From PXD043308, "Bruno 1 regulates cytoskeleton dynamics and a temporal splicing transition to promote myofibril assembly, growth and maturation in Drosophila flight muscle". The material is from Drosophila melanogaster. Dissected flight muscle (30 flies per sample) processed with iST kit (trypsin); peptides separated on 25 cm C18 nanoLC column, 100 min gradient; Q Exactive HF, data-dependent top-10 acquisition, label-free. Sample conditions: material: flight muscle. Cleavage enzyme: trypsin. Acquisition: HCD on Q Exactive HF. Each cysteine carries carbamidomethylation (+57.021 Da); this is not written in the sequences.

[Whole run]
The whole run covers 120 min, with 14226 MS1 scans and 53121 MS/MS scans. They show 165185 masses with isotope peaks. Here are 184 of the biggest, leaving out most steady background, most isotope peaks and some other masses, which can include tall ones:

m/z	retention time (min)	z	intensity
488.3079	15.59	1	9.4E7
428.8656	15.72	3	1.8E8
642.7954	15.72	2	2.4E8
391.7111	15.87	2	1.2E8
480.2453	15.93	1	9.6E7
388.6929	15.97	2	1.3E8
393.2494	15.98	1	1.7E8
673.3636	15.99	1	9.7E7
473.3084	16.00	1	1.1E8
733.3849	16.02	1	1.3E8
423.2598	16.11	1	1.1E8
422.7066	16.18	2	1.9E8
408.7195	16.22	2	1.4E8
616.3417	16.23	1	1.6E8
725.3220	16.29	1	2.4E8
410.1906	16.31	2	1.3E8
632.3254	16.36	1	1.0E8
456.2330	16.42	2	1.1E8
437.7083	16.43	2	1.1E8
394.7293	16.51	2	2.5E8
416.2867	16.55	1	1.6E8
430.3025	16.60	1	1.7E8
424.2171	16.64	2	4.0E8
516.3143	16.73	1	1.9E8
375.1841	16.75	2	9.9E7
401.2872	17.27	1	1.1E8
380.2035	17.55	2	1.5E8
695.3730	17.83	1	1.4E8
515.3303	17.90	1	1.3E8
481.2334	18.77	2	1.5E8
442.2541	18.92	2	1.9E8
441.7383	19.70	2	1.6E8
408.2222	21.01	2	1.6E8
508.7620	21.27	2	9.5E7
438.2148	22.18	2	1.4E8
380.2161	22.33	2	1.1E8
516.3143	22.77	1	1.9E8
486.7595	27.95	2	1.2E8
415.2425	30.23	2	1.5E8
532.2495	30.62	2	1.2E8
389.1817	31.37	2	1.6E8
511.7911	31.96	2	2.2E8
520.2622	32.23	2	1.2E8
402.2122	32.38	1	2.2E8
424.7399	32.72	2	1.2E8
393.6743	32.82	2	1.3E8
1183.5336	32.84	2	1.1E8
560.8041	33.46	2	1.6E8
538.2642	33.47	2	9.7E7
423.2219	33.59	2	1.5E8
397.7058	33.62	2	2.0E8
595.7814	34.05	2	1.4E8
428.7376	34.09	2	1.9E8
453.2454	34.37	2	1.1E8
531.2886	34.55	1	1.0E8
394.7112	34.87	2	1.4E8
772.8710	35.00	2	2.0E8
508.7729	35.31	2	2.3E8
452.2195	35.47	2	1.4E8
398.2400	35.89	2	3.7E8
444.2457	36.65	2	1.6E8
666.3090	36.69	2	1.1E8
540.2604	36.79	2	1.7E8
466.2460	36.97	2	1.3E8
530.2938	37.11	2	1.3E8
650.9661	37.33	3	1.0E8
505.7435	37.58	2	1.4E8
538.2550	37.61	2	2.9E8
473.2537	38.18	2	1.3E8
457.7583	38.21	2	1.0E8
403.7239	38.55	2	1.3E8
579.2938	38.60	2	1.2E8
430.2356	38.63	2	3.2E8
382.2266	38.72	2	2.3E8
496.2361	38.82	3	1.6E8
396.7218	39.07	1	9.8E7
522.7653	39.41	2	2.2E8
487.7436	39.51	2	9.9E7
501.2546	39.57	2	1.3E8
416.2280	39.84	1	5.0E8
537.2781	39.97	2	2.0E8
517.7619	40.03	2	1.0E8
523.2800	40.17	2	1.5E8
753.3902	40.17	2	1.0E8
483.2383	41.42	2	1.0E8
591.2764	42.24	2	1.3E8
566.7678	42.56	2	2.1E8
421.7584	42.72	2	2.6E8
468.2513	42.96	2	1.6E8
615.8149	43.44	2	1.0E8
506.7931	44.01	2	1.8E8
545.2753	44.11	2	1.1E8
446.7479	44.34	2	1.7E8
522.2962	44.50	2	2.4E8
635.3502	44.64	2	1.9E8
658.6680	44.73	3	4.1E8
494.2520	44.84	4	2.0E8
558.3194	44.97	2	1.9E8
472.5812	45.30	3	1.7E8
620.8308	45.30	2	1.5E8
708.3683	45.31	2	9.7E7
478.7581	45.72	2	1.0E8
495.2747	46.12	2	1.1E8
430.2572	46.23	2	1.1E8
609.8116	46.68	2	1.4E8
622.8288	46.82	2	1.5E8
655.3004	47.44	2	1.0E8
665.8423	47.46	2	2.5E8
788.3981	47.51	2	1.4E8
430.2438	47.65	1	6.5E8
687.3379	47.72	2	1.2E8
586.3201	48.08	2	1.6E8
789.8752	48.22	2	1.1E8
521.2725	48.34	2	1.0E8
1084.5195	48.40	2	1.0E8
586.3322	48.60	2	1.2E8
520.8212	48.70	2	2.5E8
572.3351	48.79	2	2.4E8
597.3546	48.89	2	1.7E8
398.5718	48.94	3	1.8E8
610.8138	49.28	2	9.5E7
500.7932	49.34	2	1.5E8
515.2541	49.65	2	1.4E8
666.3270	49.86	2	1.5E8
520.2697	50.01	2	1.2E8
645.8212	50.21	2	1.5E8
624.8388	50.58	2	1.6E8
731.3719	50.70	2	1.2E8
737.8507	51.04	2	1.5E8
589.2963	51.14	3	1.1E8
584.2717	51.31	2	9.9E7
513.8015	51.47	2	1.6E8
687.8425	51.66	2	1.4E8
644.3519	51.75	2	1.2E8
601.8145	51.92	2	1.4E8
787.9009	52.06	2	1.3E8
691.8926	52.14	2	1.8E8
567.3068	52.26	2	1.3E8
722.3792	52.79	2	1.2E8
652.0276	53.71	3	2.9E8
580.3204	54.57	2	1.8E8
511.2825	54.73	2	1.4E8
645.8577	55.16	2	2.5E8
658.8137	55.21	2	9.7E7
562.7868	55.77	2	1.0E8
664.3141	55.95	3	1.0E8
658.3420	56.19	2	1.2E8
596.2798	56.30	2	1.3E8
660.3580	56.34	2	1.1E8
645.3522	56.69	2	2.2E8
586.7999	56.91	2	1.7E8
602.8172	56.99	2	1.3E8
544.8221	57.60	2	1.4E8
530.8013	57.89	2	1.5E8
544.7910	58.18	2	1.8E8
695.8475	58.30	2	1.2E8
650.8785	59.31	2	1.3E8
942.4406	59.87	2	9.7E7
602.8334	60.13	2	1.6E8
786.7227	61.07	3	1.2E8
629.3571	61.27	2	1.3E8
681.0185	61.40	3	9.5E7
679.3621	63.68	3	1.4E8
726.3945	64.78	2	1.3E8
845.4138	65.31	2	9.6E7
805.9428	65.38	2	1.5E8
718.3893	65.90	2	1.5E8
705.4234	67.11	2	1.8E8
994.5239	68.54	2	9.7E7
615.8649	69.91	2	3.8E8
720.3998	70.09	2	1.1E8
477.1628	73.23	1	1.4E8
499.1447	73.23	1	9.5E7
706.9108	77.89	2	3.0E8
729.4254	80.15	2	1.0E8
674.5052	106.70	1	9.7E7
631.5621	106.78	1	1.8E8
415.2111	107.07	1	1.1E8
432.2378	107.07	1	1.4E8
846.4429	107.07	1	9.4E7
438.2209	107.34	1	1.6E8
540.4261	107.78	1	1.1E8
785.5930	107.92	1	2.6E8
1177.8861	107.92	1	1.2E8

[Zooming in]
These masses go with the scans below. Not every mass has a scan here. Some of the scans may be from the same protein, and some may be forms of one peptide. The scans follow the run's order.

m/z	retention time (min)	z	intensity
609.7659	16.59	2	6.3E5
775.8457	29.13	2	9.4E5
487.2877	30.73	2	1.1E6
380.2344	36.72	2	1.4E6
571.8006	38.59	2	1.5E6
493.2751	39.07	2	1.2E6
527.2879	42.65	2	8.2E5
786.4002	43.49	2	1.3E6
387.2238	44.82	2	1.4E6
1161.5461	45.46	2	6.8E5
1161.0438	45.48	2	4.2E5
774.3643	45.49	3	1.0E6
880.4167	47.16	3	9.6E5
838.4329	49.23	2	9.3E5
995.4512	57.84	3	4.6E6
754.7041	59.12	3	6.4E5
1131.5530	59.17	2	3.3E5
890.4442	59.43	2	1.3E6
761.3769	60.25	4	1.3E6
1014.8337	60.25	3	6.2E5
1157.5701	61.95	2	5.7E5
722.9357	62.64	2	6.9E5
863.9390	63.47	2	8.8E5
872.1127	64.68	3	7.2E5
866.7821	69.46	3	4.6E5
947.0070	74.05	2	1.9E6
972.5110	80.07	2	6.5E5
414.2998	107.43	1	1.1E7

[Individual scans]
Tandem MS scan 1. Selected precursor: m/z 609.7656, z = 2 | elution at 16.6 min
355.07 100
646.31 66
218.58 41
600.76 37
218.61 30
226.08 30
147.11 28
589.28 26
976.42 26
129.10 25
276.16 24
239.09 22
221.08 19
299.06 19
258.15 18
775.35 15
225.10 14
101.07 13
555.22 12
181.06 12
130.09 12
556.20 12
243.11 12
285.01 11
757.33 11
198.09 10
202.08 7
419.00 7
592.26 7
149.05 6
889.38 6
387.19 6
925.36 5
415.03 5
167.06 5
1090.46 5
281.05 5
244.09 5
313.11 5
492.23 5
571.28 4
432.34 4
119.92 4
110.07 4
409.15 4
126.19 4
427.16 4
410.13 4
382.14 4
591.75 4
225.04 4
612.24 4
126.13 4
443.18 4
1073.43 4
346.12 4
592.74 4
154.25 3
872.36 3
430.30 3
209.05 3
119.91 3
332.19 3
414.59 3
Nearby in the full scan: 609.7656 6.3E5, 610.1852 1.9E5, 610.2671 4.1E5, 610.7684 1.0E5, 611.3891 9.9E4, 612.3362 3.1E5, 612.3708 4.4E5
Ranked matches:
  QNSNEGPSEEK, 0.99
From: Muscle-specific protein 300 kDa (Msp300, M9MRD1)
Assignments: 101.07 a1; 129.10 y1-H2O; 130.09 y1-NH3; 147.11 y1; 202.08 internal NS; 225.10 b2-H2O; 226.08 b2-NH3; 243.11 b2; 244.09 internal NE; 258.15 y2-H2O; 276.16 y2; 313.11 b3-NH3; 346.12 internal SEE; 387.19 y3-H2O; 427.16 b4-NH3; 443.18 internal PSEE; 492.23 y4; 555.22 b5-H2O; 556.20 b5-NH3; 571.28 y5-H2O; 589.28 y5; 600.76 parent-H2O++; 612.24 b6-H2O; 646.31 y6; 757.33 y7-H2O; 775.35 y7; 872.36 y8-NH3; 889.38 y8; 925.36 b9-H2O; 976.42 y9; 1073.43 y10-NH3; 1090.46 y10

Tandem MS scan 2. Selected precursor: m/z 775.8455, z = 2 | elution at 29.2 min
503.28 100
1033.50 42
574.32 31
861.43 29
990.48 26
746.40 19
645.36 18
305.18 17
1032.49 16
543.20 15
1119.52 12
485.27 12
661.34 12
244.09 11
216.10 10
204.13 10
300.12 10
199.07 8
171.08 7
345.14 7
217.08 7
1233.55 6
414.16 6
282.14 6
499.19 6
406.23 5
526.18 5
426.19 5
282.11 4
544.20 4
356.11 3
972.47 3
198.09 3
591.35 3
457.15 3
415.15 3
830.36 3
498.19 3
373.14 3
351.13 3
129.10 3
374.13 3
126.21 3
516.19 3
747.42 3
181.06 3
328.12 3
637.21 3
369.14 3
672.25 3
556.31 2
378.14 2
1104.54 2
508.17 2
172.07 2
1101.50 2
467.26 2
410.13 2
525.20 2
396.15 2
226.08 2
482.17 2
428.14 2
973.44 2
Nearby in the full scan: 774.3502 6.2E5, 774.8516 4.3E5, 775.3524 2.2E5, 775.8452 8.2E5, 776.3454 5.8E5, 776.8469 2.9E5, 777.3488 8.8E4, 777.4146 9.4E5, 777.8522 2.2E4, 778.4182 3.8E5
Ranked matches:
  ESTNEEDTAAPTTGK, 0.99
From: Muscle-specific protein 300 kDa (Msp300, M9MRD1)
Assignments: 129.10 y1-H2O; 198.09 internal TN-H2O; 199.07 b2-H2O; 204.13 y2; 216.10 internal TN; 217.08 b2; 226.08 internal NE-H2O; 244.09 internal NE; 300.12 b3-H2O; 305.18 y3; 345.14 internal TNE; 373.14 internal NEE; 406.23 y4; 414.16 b4-H2O; 415.15 b4-NH3; 485.27 y5-H2O; 503.28 y5; 543.20 b5-H2O; 544.20 b5-NH3; 556.31 y6-H2O; 574.32 y6; 645.36 y7; 672.25 b6-H2O; 746.40 y8; 861.43 y9; 972.47 y10-H2O; 973.44 y10-NH3; 990.48 y10; 1101.50 y11-H2O; 1119.52 y11; 1233.55 y12

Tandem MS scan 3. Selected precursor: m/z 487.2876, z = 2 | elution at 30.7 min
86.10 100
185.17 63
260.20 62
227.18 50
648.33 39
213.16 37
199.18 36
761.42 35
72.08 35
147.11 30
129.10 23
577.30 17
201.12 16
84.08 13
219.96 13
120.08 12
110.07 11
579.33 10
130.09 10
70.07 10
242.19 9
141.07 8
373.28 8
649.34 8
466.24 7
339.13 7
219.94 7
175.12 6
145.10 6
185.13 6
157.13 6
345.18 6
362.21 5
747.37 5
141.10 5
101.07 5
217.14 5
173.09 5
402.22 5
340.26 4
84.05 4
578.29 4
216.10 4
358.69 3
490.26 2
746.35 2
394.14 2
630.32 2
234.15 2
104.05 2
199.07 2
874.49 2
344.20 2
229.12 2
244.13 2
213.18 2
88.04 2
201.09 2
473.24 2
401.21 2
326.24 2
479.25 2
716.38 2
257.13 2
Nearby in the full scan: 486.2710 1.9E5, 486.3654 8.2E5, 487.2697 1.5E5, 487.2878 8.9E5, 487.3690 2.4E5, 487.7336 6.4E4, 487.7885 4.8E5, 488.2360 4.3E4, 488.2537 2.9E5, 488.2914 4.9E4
Ranked matches:
  VLIASQQSK, 0.99
From: Muscle-specific protein 300 kDa (Msp300, M9MRD1)
Assignments: 72.08 imm. V; 84.05 imm. Q-NH3; 84.08 imm. K-NH3; 86.10 imm. L/I; 101.07 imm. Q; 129.10 y1-H2O; 130.09 y1-NH3; 147.11 y1; 157.13 internal IA-CO; 185.13 internal IA; 185.17 a2; 199.18 internal LI-CO; 213.16 b2; 216.10 internal SQ; 227.18 internal LI; 234.15 y2; 257.13 internal QQ; 326.24 b3; 344.20 y3-H2O; 345.18 y3-NH3; 362.21 y3; 473.24 y4-NH3; 490.26 y4; 577.30 y5; 630.32 y6-H2O; 648.33 y6; 761.42 y7; 874.49 y8

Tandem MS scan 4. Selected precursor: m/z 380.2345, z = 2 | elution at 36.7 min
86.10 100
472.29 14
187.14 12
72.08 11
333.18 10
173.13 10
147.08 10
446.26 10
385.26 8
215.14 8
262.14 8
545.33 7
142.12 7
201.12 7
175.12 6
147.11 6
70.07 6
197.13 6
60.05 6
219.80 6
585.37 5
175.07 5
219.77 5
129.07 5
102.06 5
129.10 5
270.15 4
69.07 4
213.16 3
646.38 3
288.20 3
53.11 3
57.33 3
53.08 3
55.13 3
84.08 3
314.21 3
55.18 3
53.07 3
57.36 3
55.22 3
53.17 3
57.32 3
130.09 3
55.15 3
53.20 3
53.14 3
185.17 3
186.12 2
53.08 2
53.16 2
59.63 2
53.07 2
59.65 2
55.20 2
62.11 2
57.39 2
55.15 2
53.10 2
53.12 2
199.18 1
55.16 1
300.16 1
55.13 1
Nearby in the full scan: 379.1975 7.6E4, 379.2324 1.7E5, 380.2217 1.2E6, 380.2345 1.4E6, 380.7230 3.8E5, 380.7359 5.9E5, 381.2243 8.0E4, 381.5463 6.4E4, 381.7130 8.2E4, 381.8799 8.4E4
Ranked matches:
  ITVLADK, 0.99
From: Muscle-specific protein 300 kDa (Msp300, M9MRD1)
Assignments: 72.08 imm. V; 84.08 imm. K-NH3; 86.10 imm. L/I; 129.10 y1-H2O; 130.09 y1-NH3; 147.11 y1; 173.13 internal TV-CO; 185.17 internal VL-CO; 187.14 a2; 197.13 b2-H2O; 201.12 internal TV; 213.16 internal VL; 215.14 b2; 262.14 y2; 300.16 internal LAD; 314.21 b3; 333.18 y3; 446.26 y4; 545.33 y5; 646.38 y6

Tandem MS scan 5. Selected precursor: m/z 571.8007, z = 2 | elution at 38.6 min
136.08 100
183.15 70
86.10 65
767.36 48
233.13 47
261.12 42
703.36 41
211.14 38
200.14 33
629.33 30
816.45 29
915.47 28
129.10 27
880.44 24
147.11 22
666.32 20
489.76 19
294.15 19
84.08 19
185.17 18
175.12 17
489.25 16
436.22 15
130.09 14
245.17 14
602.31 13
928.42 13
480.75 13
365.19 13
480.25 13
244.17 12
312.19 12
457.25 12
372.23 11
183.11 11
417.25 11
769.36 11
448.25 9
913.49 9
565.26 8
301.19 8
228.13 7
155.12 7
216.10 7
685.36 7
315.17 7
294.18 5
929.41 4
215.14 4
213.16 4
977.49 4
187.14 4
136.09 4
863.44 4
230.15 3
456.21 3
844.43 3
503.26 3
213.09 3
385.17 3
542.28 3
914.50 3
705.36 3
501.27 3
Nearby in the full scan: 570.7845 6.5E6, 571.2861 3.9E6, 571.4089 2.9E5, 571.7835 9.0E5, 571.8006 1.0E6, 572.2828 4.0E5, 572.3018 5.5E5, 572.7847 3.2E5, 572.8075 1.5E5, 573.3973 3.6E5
Ranked matches:
  NIANNIQAER, 0.90
From: Muscle-specific protein 300 kDa (Msp300, M9MRD1)
Assignments: 86.10 imm. L/I; 175.12 y1; 200.14 a2; 228.13 b2; 503.26 y4; 844.43 y7; 915.47 y8
Likely co-fragmented peptide: YPLTTEAAM(ox)K [z=2] - 147.11 y1; 261.12 b2; 294.15 y2; 365.19 y3; 436.22 y4; 565.26 y5; 666.32 y6; 767.36 y7; 880.44 y8

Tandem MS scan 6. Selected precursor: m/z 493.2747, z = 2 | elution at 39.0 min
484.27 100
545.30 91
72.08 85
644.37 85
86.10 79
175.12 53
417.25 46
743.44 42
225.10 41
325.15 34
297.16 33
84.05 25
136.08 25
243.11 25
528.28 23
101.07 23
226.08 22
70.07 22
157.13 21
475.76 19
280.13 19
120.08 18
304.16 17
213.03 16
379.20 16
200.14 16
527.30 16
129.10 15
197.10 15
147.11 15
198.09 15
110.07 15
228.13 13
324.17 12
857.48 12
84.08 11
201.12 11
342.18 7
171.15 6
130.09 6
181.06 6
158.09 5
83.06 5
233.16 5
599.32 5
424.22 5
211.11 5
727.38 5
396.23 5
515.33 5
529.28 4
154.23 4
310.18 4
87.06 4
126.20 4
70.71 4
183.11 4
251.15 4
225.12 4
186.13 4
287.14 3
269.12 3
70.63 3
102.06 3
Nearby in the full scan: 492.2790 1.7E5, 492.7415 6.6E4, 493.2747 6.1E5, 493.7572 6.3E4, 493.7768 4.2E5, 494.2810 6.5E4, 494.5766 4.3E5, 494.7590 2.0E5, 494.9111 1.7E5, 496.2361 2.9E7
Ranked matches:
  QNVVQLER, 0.99
From: Muscle-specific protein 300 kDa (Msp300, M9MRD1)
Assignments: 72.08 imm. V; 84.05 imm. E-H2O; 86.10 imm. L/I; 87.06 imm. N; 101.07 a1; 102.06 imm. E; 158.09 y1-NH3; 175.12 y1; 200.14 internal VQ-CO; 225.10 b2-H2O; 226.08 b2-NH3; 228.13 internal VQ; 243.11 b2; 287.14 y2-NH3; 304.16 y2; 324.17 b3-H2O; 325.15 b3-NH3; 342.18 b3; 417.25 y3; 424.22 b4-NH3; 484.27 parent-H2O++; 527.30 y4-H2O; 528.28 y4-NH3; 545.30 y4; 644.37 y5; 743.44 y6; 857.48 y7

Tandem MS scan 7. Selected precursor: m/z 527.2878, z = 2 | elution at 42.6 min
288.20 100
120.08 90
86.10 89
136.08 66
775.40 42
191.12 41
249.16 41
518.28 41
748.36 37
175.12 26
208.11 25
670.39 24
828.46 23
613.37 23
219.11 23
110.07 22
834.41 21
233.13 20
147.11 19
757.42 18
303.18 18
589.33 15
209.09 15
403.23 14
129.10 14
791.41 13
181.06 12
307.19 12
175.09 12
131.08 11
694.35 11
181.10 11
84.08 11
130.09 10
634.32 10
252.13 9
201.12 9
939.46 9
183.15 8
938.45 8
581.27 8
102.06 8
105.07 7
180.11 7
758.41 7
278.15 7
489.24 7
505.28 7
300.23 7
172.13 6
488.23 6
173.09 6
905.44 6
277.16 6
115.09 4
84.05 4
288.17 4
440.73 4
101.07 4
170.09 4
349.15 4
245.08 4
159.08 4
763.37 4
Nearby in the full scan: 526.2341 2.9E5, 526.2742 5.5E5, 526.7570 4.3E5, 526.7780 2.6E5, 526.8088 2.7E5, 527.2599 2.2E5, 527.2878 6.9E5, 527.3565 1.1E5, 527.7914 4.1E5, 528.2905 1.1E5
Ranked matches:
  QPASGPIDLR, 0.99
From: Muscle-specific protein 300 kDa (Msp300, M9MRD1)
Assignments: 84.05 imm. Q-NH3; 86.10 imm. L/I; 101.07 a1; 175.12 y1; 208.11 b2-H2O; 209.09 b2-NH3; 288.20 y2; 307.19 y5++; 403.23 y3; 518.28 parent-H2O++; 613.37 y5; 634.32 b7-NH3; 670.39 y6; 748.36 b8-H2O; 757.42 y7; 828.46 y8

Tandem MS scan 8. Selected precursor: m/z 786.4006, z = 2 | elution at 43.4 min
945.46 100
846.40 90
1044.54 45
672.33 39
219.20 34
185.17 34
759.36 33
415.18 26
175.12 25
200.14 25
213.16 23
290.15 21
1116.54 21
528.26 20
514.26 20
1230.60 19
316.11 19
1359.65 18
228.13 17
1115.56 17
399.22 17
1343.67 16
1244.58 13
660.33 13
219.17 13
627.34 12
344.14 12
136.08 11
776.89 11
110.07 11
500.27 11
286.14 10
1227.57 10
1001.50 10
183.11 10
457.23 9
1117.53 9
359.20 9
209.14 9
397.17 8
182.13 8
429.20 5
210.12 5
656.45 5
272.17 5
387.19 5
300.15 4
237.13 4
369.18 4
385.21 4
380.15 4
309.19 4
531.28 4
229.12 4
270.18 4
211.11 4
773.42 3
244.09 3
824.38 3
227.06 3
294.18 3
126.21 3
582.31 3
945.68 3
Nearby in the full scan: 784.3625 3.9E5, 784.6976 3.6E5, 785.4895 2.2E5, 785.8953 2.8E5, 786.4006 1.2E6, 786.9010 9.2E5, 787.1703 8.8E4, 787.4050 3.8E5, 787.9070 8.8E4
Ranked matches:
  IVEDAVVSSPSESPR, 0.99
From: Muscle-specific protein 300 kDa (Msp300, M9MRD1)
Assignments: 175.12 y1; 185.17 a2; 211.11 internal VE-H2O; 213.16 b2; 229.12 internal VE; 270.18 internal AVV; 272.17 y2; 286.14 internal DAV; 316.11 internal EDA; 344.14 internal VED; 359.20 y3; 385.21 internal DAVV; 415.18 y8-NH3++; 457.23 b4; 500.27 a5; 514.26 y10-NH3++; 528.26 b5; 627.34 b6; 672.33 y6; 759.36 y7; 846.40 y8; 945.46 y9; 1044.54 y10; 1115.56 y11; 1230.60 y12; 1359.65 y13

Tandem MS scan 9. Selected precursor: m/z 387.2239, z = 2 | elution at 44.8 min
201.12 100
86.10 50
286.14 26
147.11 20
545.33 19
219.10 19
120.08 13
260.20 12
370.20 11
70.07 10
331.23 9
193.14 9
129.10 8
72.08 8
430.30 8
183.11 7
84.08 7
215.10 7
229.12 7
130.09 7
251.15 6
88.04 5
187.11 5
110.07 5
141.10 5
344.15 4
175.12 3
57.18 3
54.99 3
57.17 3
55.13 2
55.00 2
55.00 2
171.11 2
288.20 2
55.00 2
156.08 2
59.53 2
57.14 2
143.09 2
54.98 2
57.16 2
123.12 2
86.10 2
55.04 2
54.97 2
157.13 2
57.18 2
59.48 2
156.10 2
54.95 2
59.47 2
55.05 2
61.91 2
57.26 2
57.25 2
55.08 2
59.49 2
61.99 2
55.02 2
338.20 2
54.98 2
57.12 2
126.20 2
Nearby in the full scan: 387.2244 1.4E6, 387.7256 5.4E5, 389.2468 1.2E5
Ranked matches:
  DLDVAIK, 0.95
From: Muscle-specific protein 300 kDa (Msp300, M9MRD1)
Assignments: 72.08 imm. V; 84.08 imm. K-NH3; 86.10 imm. L/I; 88.04 a1; 129.10 y1-H2O; 130.09 y1-NH3; 147.11 y1; 171.11 internal VA; 187.11 internal DV-CO; 201.12 a2; 215.10 internal DV; 229.12 b2; 260.20 y2; 286.14 internal DVA; 331.23 y3; 344.15 b3; 430.30 y4; 545.33 y5

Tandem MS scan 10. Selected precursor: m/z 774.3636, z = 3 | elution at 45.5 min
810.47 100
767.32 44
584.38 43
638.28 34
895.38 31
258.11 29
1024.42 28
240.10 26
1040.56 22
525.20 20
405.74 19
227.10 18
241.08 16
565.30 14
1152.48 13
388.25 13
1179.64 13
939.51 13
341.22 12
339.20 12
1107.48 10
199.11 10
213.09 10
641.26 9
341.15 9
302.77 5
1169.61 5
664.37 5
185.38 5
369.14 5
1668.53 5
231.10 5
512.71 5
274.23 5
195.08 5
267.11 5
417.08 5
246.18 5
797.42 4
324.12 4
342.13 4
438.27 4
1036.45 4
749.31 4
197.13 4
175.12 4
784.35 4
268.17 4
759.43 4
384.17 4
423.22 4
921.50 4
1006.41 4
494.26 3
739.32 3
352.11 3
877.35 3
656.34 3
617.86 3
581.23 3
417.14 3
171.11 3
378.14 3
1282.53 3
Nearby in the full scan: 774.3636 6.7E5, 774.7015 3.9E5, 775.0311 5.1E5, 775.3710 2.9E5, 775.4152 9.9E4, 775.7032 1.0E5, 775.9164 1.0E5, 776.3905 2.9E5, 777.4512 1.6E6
Ranked matches:
  HEEELEQEQETEPEPVAAVK, 0.99
From: Muscle-specific protein 300 kDa (Msp300, M9MRD1)
Assignments: 171.11 internal VA; 197.13 internal PV; 199.11 internal EP-CO; 213.09 internal ET-H2O; 227.10 internal EP; 231.10 internal ET; 240.10 internal EQ-H2O; 246.18 y2; 258.11 internal EQ; 267.11 b2; 268.17 internal PVA; 339.20 internal PVAA; 341.22 internal VAAV; 378.14 b3-H2O; 384.17 b6++; 388.25 y4; 405.74 y8++; 423.22 internal PEPV; 438.27 internal PVAAV; 494.26 internal PEPVA; 512.71 b8++; 525.20 b4; 565.30 internal PEPVAA; 584.38 y6; 638.28 b5; 641.26 b10++; 739.32 a6; 749.31 b6-H2O; 767.32 b6; 810.47 y8; 895.38 b7; 921.50 y9-H2O; 939.51 y9; 1006.41 b8-H2O; 1024.42 b8; 1040.56 y10; 1152.48 b9; 1169.61 y11

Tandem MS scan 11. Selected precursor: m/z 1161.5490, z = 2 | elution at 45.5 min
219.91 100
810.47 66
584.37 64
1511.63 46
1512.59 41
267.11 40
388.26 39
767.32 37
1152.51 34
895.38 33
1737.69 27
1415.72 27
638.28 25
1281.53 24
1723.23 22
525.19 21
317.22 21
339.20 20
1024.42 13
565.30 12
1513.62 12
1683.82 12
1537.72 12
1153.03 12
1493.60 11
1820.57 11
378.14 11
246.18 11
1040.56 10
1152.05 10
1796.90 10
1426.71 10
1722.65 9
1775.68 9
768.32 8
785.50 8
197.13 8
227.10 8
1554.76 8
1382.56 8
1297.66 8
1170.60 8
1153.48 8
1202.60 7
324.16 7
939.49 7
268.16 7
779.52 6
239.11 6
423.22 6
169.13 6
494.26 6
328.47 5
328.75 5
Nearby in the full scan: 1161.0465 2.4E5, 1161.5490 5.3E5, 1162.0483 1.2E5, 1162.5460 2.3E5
Ranked matches:
  HEEELEQEQETEPEPVAAVK as its M+1 isotope, 0.99
From: Muscle-specific protein 300 kDa (Msp300, M9MRD1)
Assignments: 169.13 internal PV-CO; 197.13 internal PV; 227.10 internal EP; 239.11 a2; 246.18 y2; 267.11 b2; 268.16 internal PVA; 317.22 y3; 324.16 internal PEP; 339.20 internal PVAA; 378.14 b3-H2O; 388.26 y4; 423.22 internal PEPV; 525.19 b4; 565.30 internal PEPVAA; 584.37 y6; 638.28 b5; 767.32 b6; 810.47 y8; 895.38 b7; 1024.42 b8; 1040.56 y10; 1152.05 parent-H2O++; 1152.51 parent-NH3++; 1281.53 b10; 1297.66 y12; 1382.56 b11; 1426.71 y13; 1493.60 b12-H2O; 1511.63 b12; 1537.72 y14-NH3; 1554.76 y14; 1683.82 y15; 1737.69 b14; 1796.90 y16

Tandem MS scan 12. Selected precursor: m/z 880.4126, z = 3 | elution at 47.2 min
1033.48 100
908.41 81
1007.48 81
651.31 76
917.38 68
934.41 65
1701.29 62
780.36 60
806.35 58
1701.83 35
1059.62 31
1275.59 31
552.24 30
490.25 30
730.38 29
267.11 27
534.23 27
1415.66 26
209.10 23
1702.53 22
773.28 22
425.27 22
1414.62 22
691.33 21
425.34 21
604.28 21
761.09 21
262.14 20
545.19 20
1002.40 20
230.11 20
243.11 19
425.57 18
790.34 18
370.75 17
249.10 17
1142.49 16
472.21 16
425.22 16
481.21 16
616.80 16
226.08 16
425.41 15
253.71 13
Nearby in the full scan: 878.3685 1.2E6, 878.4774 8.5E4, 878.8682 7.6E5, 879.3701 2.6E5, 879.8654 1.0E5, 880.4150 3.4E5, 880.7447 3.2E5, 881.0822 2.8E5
Ranked matches:
  EHVDAVEQVTQQNQVQDSNDLDK, 0.99
From: Muscle-specific protein 300 kDa (Msp300, M9MRD1)
Assignments: 230.11 internal TQ; 243.11 internal QN; 249.10 b2-H2O; 262.14 y2; 267.11 b2; 472.21 internal TQQN; 481.21 b4; 490.25 y4; 534.23 b5-H2O; 552.24 b5; 604.28 y5; 651.31 b6; 691.33 y6; 780.36 b7; 806.35 y7; 908.41 b8; 917.38 y8-NH3; 934.41 y8; 1007.48 b9; 1033.48 y9; 1275.59 y11

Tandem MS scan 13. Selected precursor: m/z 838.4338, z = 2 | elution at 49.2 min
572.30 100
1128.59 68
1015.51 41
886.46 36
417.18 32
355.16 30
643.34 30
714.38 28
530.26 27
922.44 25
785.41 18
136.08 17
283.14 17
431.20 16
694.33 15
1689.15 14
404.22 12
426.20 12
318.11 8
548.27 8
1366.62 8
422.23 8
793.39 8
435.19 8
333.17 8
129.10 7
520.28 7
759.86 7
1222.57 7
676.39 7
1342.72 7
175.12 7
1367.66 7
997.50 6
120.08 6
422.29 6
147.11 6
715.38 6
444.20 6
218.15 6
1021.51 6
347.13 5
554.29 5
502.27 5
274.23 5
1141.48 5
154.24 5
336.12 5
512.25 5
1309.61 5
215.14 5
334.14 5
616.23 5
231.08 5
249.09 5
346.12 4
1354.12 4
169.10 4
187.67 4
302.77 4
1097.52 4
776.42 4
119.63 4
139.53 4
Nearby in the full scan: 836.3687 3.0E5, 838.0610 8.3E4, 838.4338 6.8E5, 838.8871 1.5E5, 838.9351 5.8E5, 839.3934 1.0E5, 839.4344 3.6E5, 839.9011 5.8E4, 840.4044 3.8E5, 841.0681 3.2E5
Ranked matches:
  VSM(ox)TIIETAAAPAADAK, 0.99
From: Muscle-specific protein 300 kDa (Msp300, M9MRD1)
Assignments: 129.10 y1-H2O; 147.11 y1; 169.10 b2-H2O; 215.14 internal TI; 218.15 y2; 231.08 internal M(ox)T-H2O; 249.09 internal M(ox)T; 318.11 internal SM(ox)T-H2O; 333.17 y3; 334.14 b3; 336.12 internal SM(ox)T; 355.16 internal PAAD; 404.22 y4; 417.18 b4-H2O; 426.20 internal PAADA; 435.19 b4; 520.28 a5; 530.26 b5-H2O; 548.27 b5; 554.29 y6-H2O; 572.30 y6; 643.34 y7; 714.38 y8; 785.41 y9; 886.46 y10; 997.50 y11-H2O; 1015.51 y11; 1128.59 y12; 1342.72 y14

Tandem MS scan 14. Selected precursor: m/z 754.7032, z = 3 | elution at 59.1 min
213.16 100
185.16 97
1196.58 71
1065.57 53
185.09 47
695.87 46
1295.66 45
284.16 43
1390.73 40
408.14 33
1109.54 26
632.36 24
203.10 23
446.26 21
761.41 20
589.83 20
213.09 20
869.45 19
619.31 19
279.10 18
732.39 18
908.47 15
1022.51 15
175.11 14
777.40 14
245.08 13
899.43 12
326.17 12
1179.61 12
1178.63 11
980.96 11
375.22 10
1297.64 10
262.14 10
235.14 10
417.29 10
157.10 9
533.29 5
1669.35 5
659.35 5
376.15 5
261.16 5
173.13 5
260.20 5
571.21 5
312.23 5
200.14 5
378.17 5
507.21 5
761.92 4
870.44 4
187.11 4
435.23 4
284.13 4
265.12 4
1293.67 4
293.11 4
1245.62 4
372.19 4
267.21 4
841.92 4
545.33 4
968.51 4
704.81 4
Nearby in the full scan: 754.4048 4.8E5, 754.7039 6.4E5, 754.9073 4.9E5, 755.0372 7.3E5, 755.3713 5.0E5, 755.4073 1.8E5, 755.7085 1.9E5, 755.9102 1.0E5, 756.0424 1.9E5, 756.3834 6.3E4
Ranked matches:
  TTVYDEYPDLPVHITEQNK, 0.99
From: Muscle-specific protein 300 kDa (Msp300, M9MRD1)
Assignments: 175.11 a2; 185.09 b2-H2O; 203.10 b2; 261.16 y2; 284.16 b3-H2O; 326.17 internal PDL; 372.19 y3-NH3; 376.15 internal YPD; 378.17 internal VYD; 408.14 internal YDE; 435.23 y7++; 507.21 internal VYDE; 533.29 y9++; 589.83 y10++; 619.31 y5; 659.35 internal PDLPVH; 695.87 y12++; 732.39 y6; 777.40 y13++; 841.92 y14++; 869.45 y7; 899.43 y15++; 968.51 y8; 980.96 y16++; 1065.57 y9; 1178.63 y10; 1293.67 y11; 1390.73 y12
Likely co-fragmented peptide: VLVSSNFESVALDK [z=2] - 213.16 b2; 262.14 y2; 312.23 b3; 375.22 y3; 446.26 y4; 545.33 y5; 632.36 y6; 761.41 y7; 908.47 y8; 1109.54 y10; 1196.58 y11

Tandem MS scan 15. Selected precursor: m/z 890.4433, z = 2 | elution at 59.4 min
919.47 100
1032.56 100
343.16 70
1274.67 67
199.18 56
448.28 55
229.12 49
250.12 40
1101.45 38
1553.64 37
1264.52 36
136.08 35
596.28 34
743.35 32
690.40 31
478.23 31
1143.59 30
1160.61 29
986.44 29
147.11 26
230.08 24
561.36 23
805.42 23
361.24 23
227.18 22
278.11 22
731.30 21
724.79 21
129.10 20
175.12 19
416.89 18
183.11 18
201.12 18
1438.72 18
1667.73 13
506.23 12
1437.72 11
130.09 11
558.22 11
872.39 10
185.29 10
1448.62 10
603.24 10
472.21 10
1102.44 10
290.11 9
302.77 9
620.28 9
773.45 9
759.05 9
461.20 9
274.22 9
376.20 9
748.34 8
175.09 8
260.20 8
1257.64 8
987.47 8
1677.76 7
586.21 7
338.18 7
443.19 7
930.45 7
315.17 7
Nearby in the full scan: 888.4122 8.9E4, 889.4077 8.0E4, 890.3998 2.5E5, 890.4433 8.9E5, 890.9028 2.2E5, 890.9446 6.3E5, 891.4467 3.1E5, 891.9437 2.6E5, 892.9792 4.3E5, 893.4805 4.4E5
Ranked matches:
  LDNYNQLNDELSTIK, 0.99
From: Muscle-specific protein 300 kDa (Msp300, M9MRD1)
Assignments: 129.10 y1-H2O; 130.09 y1-NH3; 136.08 imm. Y; 147.11 y1; 201.12 a2; 229.12 b2; 230.08 internal DN; 250.12 internal NY-CO; 260.20 y2; 278.11 internal NY; 315.17 a3; 343.16 b3; 361.24 y3; 448.28 y4; 472.21 internal LNDE; 478.23 a4; 506.23 b4; 561.36 y5; 603.24 b5-NH3; 690.40 y6; 731.30 b6-NH3; 805.42 y7; 919.47 y8; 1032.56 y9; 1143.59 y10-NH3; 1160.61 y10; 1257.64 y11-NH3; 1274.67 y11; 1437.72 y12; 1438.72 y12 iso1

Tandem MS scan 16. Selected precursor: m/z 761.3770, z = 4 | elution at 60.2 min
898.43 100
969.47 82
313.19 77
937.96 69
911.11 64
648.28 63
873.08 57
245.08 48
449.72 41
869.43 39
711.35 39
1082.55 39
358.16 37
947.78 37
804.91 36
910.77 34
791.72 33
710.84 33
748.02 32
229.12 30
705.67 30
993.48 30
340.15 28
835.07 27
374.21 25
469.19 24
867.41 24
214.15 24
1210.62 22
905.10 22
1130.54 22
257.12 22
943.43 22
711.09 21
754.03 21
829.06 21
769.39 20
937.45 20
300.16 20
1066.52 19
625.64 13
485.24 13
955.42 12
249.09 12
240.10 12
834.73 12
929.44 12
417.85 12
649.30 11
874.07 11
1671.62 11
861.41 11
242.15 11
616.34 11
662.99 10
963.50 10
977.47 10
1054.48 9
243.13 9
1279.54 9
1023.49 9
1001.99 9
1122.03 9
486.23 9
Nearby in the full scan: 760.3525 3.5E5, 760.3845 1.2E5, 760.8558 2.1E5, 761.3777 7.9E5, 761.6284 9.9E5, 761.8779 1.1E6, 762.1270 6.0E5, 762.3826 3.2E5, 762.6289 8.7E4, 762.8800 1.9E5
Ranked matches:
  LAQLDELEQQHEAAQQQLAHLCQNAR, 0.99
From: Muscle-specific protein 300 kDa (Msp300, M9MRD1)
Assignments: 214.15 internal QL-CO; 229.12 internal LD; 242.15 internal QL; 243.13 internal EL; 245.08 internal DE; 257.12 internal QQ; 313.19 b3; 340.15 internal LDE-H2O; 358.16 internal LDE; 449.72 y7++; 485.24 y8++; 625.64 y16+++; 648.28 y5; 754.03 y19+++; 769.39 y13++; 791.72 y20+++; 804.91 y14++; 834.73 y21+++; 835.07 y21+++ iso1; 869.43 y15++; 873.08 y22+++; 898.43 y7; 910.77 y23+++; 911.11 y23+++ iso1; 929.44 y16-NH3++; 937.96 y16++; 969.47 y8; 993.48 y17-NH3++; 1001.99 y17++; 1023.49 b9-NH3; 1082.55 y9; 1122.03 y19-NH3++; 1130.54 y19++; 1210.62 y10

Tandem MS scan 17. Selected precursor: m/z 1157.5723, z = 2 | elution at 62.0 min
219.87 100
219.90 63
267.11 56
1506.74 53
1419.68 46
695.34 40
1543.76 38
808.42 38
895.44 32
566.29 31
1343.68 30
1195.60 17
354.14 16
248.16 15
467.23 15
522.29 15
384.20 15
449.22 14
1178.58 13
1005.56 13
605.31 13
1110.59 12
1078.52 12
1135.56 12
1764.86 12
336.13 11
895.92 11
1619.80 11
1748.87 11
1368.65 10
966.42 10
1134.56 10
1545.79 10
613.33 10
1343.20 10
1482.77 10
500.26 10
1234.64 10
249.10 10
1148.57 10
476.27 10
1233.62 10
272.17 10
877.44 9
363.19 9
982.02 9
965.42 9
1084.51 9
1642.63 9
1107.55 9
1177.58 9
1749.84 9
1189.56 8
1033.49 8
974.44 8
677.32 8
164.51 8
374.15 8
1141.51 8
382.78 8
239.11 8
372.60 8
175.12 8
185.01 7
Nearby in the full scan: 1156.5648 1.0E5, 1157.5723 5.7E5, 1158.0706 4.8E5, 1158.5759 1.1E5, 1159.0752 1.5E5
Ranked matches:
  HESIVEISPDSDLSSIEIDTK, 0.99
From: Muscle-specific protein 300 kDa (Msp300, M9MRD1)
Assignments: 239.11 a2; 248.16 y2; 249.10 b2-H2O; 267.11 b2; 336.13 b3-H2O; 354.14 b3; 363.19 y3; 449.22 b4-H2O; 467.23 b4; 476.27 y4; 566.29 b5; 605.31 y5; 677.32 b6-H2O; 695.34 b6; 808.42 b7; 877.44 b8-H2O; 895.44 b8; 1005.56 y9; 1084.51 b20++; 1107.55 b10; 1148.57 parent-H2O++; 1419.68 y13; 1506.74 y14; 1619.80 y15; 1748.87 y16

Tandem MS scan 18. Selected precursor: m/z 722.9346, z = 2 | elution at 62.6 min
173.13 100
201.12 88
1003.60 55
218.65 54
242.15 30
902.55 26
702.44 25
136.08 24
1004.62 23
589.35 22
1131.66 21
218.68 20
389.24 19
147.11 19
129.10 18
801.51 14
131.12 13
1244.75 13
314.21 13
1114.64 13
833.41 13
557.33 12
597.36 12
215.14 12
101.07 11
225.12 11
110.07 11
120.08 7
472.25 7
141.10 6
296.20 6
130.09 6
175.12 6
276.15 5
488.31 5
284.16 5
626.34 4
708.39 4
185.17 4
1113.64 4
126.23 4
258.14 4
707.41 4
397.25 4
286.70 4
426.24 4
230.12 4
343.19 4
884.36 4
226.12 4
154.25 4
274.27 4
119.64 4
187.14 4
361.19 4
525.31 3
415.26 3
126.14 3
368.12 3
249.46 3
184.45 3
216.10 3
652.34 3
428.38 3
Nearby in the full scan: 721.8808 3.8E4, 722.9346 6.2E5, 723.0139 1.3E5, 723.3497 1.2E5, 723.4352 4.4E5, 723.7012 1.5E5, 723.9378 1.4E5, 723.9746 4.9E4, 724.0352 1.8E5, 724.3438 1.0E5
Ranked matches:
  TVIQTTVITVIEK, 0.99
From: Muscle-specific protein 300 kDa (Msp300, M9MRD1)
Assignments: 101.07 imm. Q; 129.10 y1-H2O; 130.09 y1-NH3; 147.11 y1; 173.13 a2; 187.14 internal IT-CO; 201.12 b2; 215.14 internal IT; 230.12 internal QT; 242.15 internal IQ; 258.14 y2-H2O; 276.15 y2; 296.20 b3-H2O; 314.21 b3; 389.24 y3; 415.26 internal TTVI; 488.31 y4; 525.31 b5-H2O; 557.33 y10-H2O++; 589.35 y5; 626.34 b6-H2O; 702.44 y6; 801.51 y7; 902.55 y8; 1003.60 y9; 1113.64 y10-H2O; 1114.64 y10-NH3; 1131.66 y10; 1244.75 y11

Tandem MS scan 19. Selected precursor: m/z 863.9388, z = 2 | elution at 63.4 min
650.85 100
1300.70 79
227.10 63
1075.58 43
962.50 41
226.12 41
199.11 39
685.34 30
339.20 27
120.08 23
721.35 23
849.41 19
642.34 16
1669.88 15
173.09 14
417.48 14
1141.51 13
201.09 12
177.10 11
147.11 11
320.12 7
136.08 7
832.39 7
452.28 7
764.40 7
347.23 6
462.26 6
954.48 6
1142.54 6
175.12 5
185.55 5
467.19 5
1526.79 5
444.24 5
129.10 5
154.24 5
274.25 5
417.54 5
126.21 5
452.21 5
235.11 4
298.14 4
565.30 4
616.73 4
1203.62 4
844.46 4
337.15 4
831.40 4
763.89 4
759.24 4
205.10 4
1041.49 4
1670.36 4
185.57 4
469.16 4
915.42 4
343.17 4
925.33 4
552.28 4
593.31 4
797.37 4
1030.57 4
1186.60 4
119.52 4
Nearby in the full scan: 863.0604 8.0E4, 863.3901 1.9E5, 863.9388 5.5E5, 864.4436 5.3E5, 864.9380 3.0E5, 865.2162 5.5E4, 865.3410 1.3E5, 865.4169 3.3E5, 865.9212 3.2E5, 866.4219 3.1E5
Ranked matches:
  AEPEPQLLQCVDSLK, 0.99
From: Muscle-specific protein 300 kDa (Msp300, M9MRD1)
Assignments: 129.10 y1-H2O; 147.11 y1; 173.09 a2; 199.11 internal EP-CO; 201.09 b2; 226.12 internal PQ; 227.10 internal EP; 298.14 b3; 339.20 internal PQL; 347.23 y3; 444.24 y4-H2O; 452.21 internal PEPQ; 452.28 internal PQLL; 462.26 y4; 565.30 internal PEPQL; 593.31 y10-H2O++; 642.34 y11-NH3++; 650.85 y11++; 721.35 y6; 763.89 y13++; 831.40 y7-H2O; 832.39 y7-NH3; 849.41 y7; 962.50 y8; 1075.58 y9; 1186.60 y10-NH3; 1203.62 y10; 1300.70 y11; 1526.79 y13

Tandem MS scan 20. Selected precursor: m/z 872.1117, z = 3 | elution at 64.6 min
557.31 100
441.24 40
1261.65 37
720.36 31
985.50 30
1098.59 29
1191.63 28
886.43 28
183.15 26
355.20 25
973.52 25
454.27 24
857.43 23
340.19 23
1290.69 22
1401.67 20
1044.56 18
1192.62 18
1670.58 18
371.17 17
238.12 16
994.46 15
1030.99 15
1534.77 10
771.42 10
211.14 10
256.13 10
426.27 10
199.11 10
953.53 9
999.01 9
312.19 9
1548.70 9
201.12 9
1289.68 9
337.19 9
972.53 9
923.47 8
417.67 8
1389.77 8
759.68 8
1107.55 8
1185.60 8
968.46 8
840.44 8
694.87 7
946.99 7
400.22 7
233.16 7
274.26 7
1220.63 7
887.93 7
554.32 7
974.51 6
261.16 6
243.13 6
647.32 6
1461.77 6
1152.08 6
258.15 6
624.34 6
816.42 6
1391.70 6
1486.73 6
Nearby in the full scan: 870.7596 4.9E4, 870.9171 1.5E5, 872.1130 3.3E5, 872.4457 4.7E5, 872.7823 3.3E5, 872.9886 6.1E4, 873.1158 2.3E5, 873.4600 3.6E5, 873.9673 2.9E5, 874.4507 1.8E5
Ranked matches:
  TPIELSQALIM(ox)SESLQHYPGQQK, 0.99
From: Muscle-specific protein 300 kDa (Msp300, M9MRD1)
Assignments: 183.15 internal PI-CO; 199.11 b2; 201.12 internal LS; 211.14 internal PI; 243.13 internal IE; 258.15 y2-NH3; 312.19 b3; 340.19 internal PIE; 400.22 internal LSQA; 426.27 internal QALI; 441.24 b4; 554.32 b5; 557.31 y5; 720.36 y6; 840.44 b8; 857.43 y7; 887.93 y15++; 923.47 y16++; 953.53 b9; 968.46 y8-NH3; 985.50 y8; 999.01 y18-CH4SO++; 1030.99 y18++; 1098.59 y9; 1152.08 y20++; 1185.60 y10; 1401.67 y12; 1548.70 y13

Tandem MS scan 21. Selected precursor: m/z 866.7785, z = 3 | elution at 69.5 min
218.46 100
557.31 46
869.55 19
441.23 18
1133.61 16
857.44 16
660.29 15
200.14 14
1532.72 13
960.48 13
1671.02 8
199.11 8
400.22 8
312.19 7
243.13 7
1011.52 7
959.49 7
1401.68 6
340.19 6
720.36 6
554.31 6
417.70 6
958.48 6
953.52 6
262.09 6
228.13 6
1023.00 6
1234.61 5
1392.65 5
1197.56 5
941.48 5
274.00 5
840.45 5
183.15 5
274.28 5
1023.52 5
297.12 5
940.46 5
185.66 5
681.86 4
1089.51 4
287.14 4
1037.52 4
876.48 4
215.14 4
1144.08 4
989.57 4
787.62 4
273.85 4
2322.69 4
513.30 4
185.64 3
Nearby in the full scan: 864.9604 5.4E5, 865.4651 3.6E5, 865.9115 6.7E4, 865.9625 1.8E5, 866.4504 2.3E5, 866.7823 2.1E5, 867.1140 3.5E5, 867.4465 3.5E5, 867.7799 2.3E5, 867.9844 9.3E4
Relative to scan 20, the neutral mass is about 16.00 Da lighter. The peaks in common include that scan's b2, b3, b4, b5, b8, y5 and y12. Shifted by that mass, divided by the ion's charge: that scan's y13 to 1532.72, y18++ to 1023.00, y20++ to 1144.08.
Ranked matches:
  TPIELSQALIMSESLQHYPGQQK, 0.99
From: Muscle-specific protein 300 kDa (Msp300, M9MRD1)
Assignments: 199.11 b2; 287.14 internal SQA; 312.19 b3; 340.19 internal PIE; 400.22 internal LSQA; 441.23 b4; 554.31 b5; 557.31 y5; 840.45 b8; 1023.00 y18++; 1144.08 y20++; 1401.68 y12; 1532.72 y13

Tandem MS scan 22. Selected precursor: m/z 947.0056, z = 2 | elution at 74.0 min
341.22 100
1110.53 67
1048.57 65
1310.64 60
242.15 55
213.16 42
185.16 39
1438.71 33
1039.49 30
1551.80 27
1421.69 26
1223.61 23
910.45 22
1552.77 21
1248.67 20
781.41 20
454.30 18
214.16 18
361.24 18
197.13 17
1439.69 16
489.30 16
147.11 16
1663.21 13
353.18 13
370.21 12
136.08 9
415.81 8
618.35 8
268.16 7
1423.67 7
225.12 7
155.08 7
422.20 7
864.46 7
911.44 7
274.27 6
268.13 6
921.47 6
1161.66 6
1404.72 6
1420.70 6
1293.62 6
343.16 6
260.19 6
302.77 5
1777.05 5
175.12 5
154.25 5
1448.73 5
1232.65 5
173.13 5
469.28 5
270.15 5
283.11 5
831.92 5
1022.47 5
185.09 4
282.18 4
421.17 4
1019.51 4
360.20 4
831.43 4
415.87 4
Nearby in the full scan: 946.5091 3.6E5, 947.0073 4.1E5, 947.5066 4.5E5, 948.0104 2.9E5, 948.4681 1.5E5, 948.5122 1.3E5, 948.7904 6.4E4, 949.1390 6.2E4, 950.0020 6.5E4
Ranked matches:
  VLQLQSLAEEYEQTLK as its M+1 isotope, 0.99
From: Muscle-specific protein 300 kDa (Msp300, M9MRD1)
Assignments: 136.08 imm. Y; 147.11 y1; 185.16 a2; 213.16 b2; 214.16 internal LQ-CO; 242.15 internal LQ; 260.19 y2; 341.22 b3; 361.24 y3; 421.17 internal YEQ; 454.30 b4; 489.30 y4; 618.35 y5; 781.41 y6; 831.43 y14-H2O++; 831.92 y14-NH3++; 910.45 y7; 1022.47 y8-NH3; 1039.49 y8; 1110.53 y9; 1223.61 y10; 1293.62 y11-NH3; 1310.64 y11; 1420.70 y12-H2O; 1421.69 y12-NH3; 1438.71 y12; 1551.80 y13

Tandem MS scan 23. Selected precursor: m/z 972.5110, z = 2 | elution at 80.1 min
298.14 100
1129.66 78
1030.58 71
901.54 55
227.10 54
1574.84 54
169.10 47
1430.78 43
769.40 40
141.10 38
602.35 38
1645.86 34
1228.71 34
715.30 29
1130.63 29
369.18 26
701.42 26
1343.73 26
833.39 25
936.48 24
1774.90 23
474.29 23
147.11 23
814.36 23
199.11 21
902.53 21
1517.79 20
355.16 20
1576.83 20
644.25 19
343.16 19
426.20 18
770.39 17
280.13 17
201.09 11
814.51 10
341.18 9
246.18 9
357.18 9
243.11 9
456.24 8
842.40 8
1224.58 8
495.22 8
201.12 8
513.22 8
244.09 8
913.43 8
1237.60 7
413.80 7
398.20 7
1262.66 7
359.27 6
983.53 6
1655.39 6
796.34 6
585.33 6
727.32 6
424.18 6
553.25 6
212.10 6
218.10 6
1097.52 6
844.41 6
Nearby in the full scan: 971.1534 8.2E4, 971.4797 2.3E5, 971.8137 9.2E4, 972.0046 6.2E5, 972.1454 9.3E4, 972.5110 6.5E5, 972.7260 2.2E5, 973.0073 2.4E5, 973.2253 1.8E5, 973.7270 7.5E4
Ranked matches:
  APEAGSSDVVESLVQDLVK as its M+1 isotope, 0.90
From: Muscle-specific protein 300 kDa (Msp300, M9MRD1)
Assignments: 141.10 a2; 147.11 y1; 169.10 b2; 199.11 internal PE-CO; 201.09 internal EA; 201.12 internal SL; 227.10 internal PE; 244.09 internal QD; 246.18 y2; 280.13 b3-H2O; 298.14 b3; 341.18 a4; 343.16 internal VQD; 355.16 internal PEAG; 357.18 internal QDL; 359.27 y3; 369.18 b4; 398.20 a5; 426.20 b5; 456.24 internal LVQD; 474.29 y4; 495.22 b6-H2O; 513.22 b6; 585.33 y5-NH3; 602.35 y5; 701.42 y6; 715.30 b8; 796.34 b9-H2O; 814.36 b9; 814.51 y7; 901.54 y8; 913.43 b10; 936.48 y18++; 1030.58 y9; 1129.66 y10; 1224.58 b13-H2O; 1228.71 y11; 1343.73 y12; 1430.78 y13; 1517.79 y14; 1574.84 y15; 1645.86 y16; 1774.90 y17

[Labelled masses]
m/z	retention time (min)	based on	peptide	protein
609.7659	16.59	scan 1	QNSNEGPSEEK	Msp300
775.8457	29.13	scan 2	ESTNEEDTAAPTTGK	Msp300
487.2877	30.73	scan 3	VLIASQQSK	Msp300
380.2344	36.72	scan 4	ITVLADK	Msp300
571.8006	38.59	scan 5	NIANNIQAER	Msp300
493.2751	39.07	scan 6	QNVVQLER	Msp300
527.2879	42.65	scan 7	QPASGPIDLR	Msp300
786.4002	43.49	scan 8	IVEDAVVSSPSESPR	Msp300
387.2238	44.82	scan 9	DLDVAIK	Msp300
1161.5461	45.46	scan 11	HEEELEQEQETEPEPVAAVK as its M+1 isotope	Msp300
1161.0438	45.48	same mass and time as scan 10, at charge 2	HEEELEQEQETEPEPVAAVK	Msp300
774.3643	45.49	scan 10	HEEELEQEQETEPEPVAAVK	Msp300
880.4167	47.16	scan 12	EHVDAVEQVTQQNQVQDSNDLDK	Msp300
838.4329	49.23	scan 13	VSM(ox)TIIETAAAPAADAK	Msp300
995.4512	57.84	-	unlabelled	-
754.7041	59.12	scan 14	TTVYDEYPDLPVHITEQNK	Msp300
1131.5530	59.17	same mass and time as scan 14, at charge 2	TTVYDEYPDLPVHITEQNK	Msp300
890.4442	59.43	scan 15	LDNYNQLNDELSTIK	Msp300
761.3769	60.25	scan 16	LAQLDELEQQHEAAQQQLAHLCQNAR	Msp300
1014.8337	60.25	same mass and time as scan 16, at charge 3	LAQLDELEQQHEAAQQQLAHLCQNAR	Msp300
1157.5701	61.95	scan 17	HESIVEISPDSDLSSIEIDTK	Msp300
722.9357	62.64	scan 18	TVIQTTVITVIEK	Msp300
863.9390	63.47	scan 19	AEPEPQLLQCVDSLK	Msp300
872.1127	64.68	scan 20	TPIELSQALIM(ox)SESLQHYPGQQK	Msp300
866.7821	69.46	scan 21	TPIELSQALIMSESLQHYPGQQK	Msp300
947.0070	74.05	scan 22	VLQLQSLAEEYEQTLK as its M+1 isotope	Msp300
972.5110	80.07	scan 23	APEAGSSDVVESLVQDLVK as its M+1 isotope	Msp300
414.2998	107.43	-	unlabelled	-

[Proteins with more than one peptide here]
- Scans 1, 2, 3, 4, 5, 6, 7, 8, 9, 10, 11, 12, 13, 14, 15, 16, 17, 18, 19, 20, 21, 22 and 23: 21 peptides of Muscle-specific protein 300 kDa (Msp300, M9MRD1). These scans cover residues 9311-9320, 9363-9394, 9407-9426, 9448-9468, 9471-9485, 9630-9648, 9861-9888, 9940-9962, 10025-10031, 10036-10048, 10065-10098, 10103-10140, 10176-10201, 10225-10234, 10237-10252 and 10257-10263 of its 12345 residues.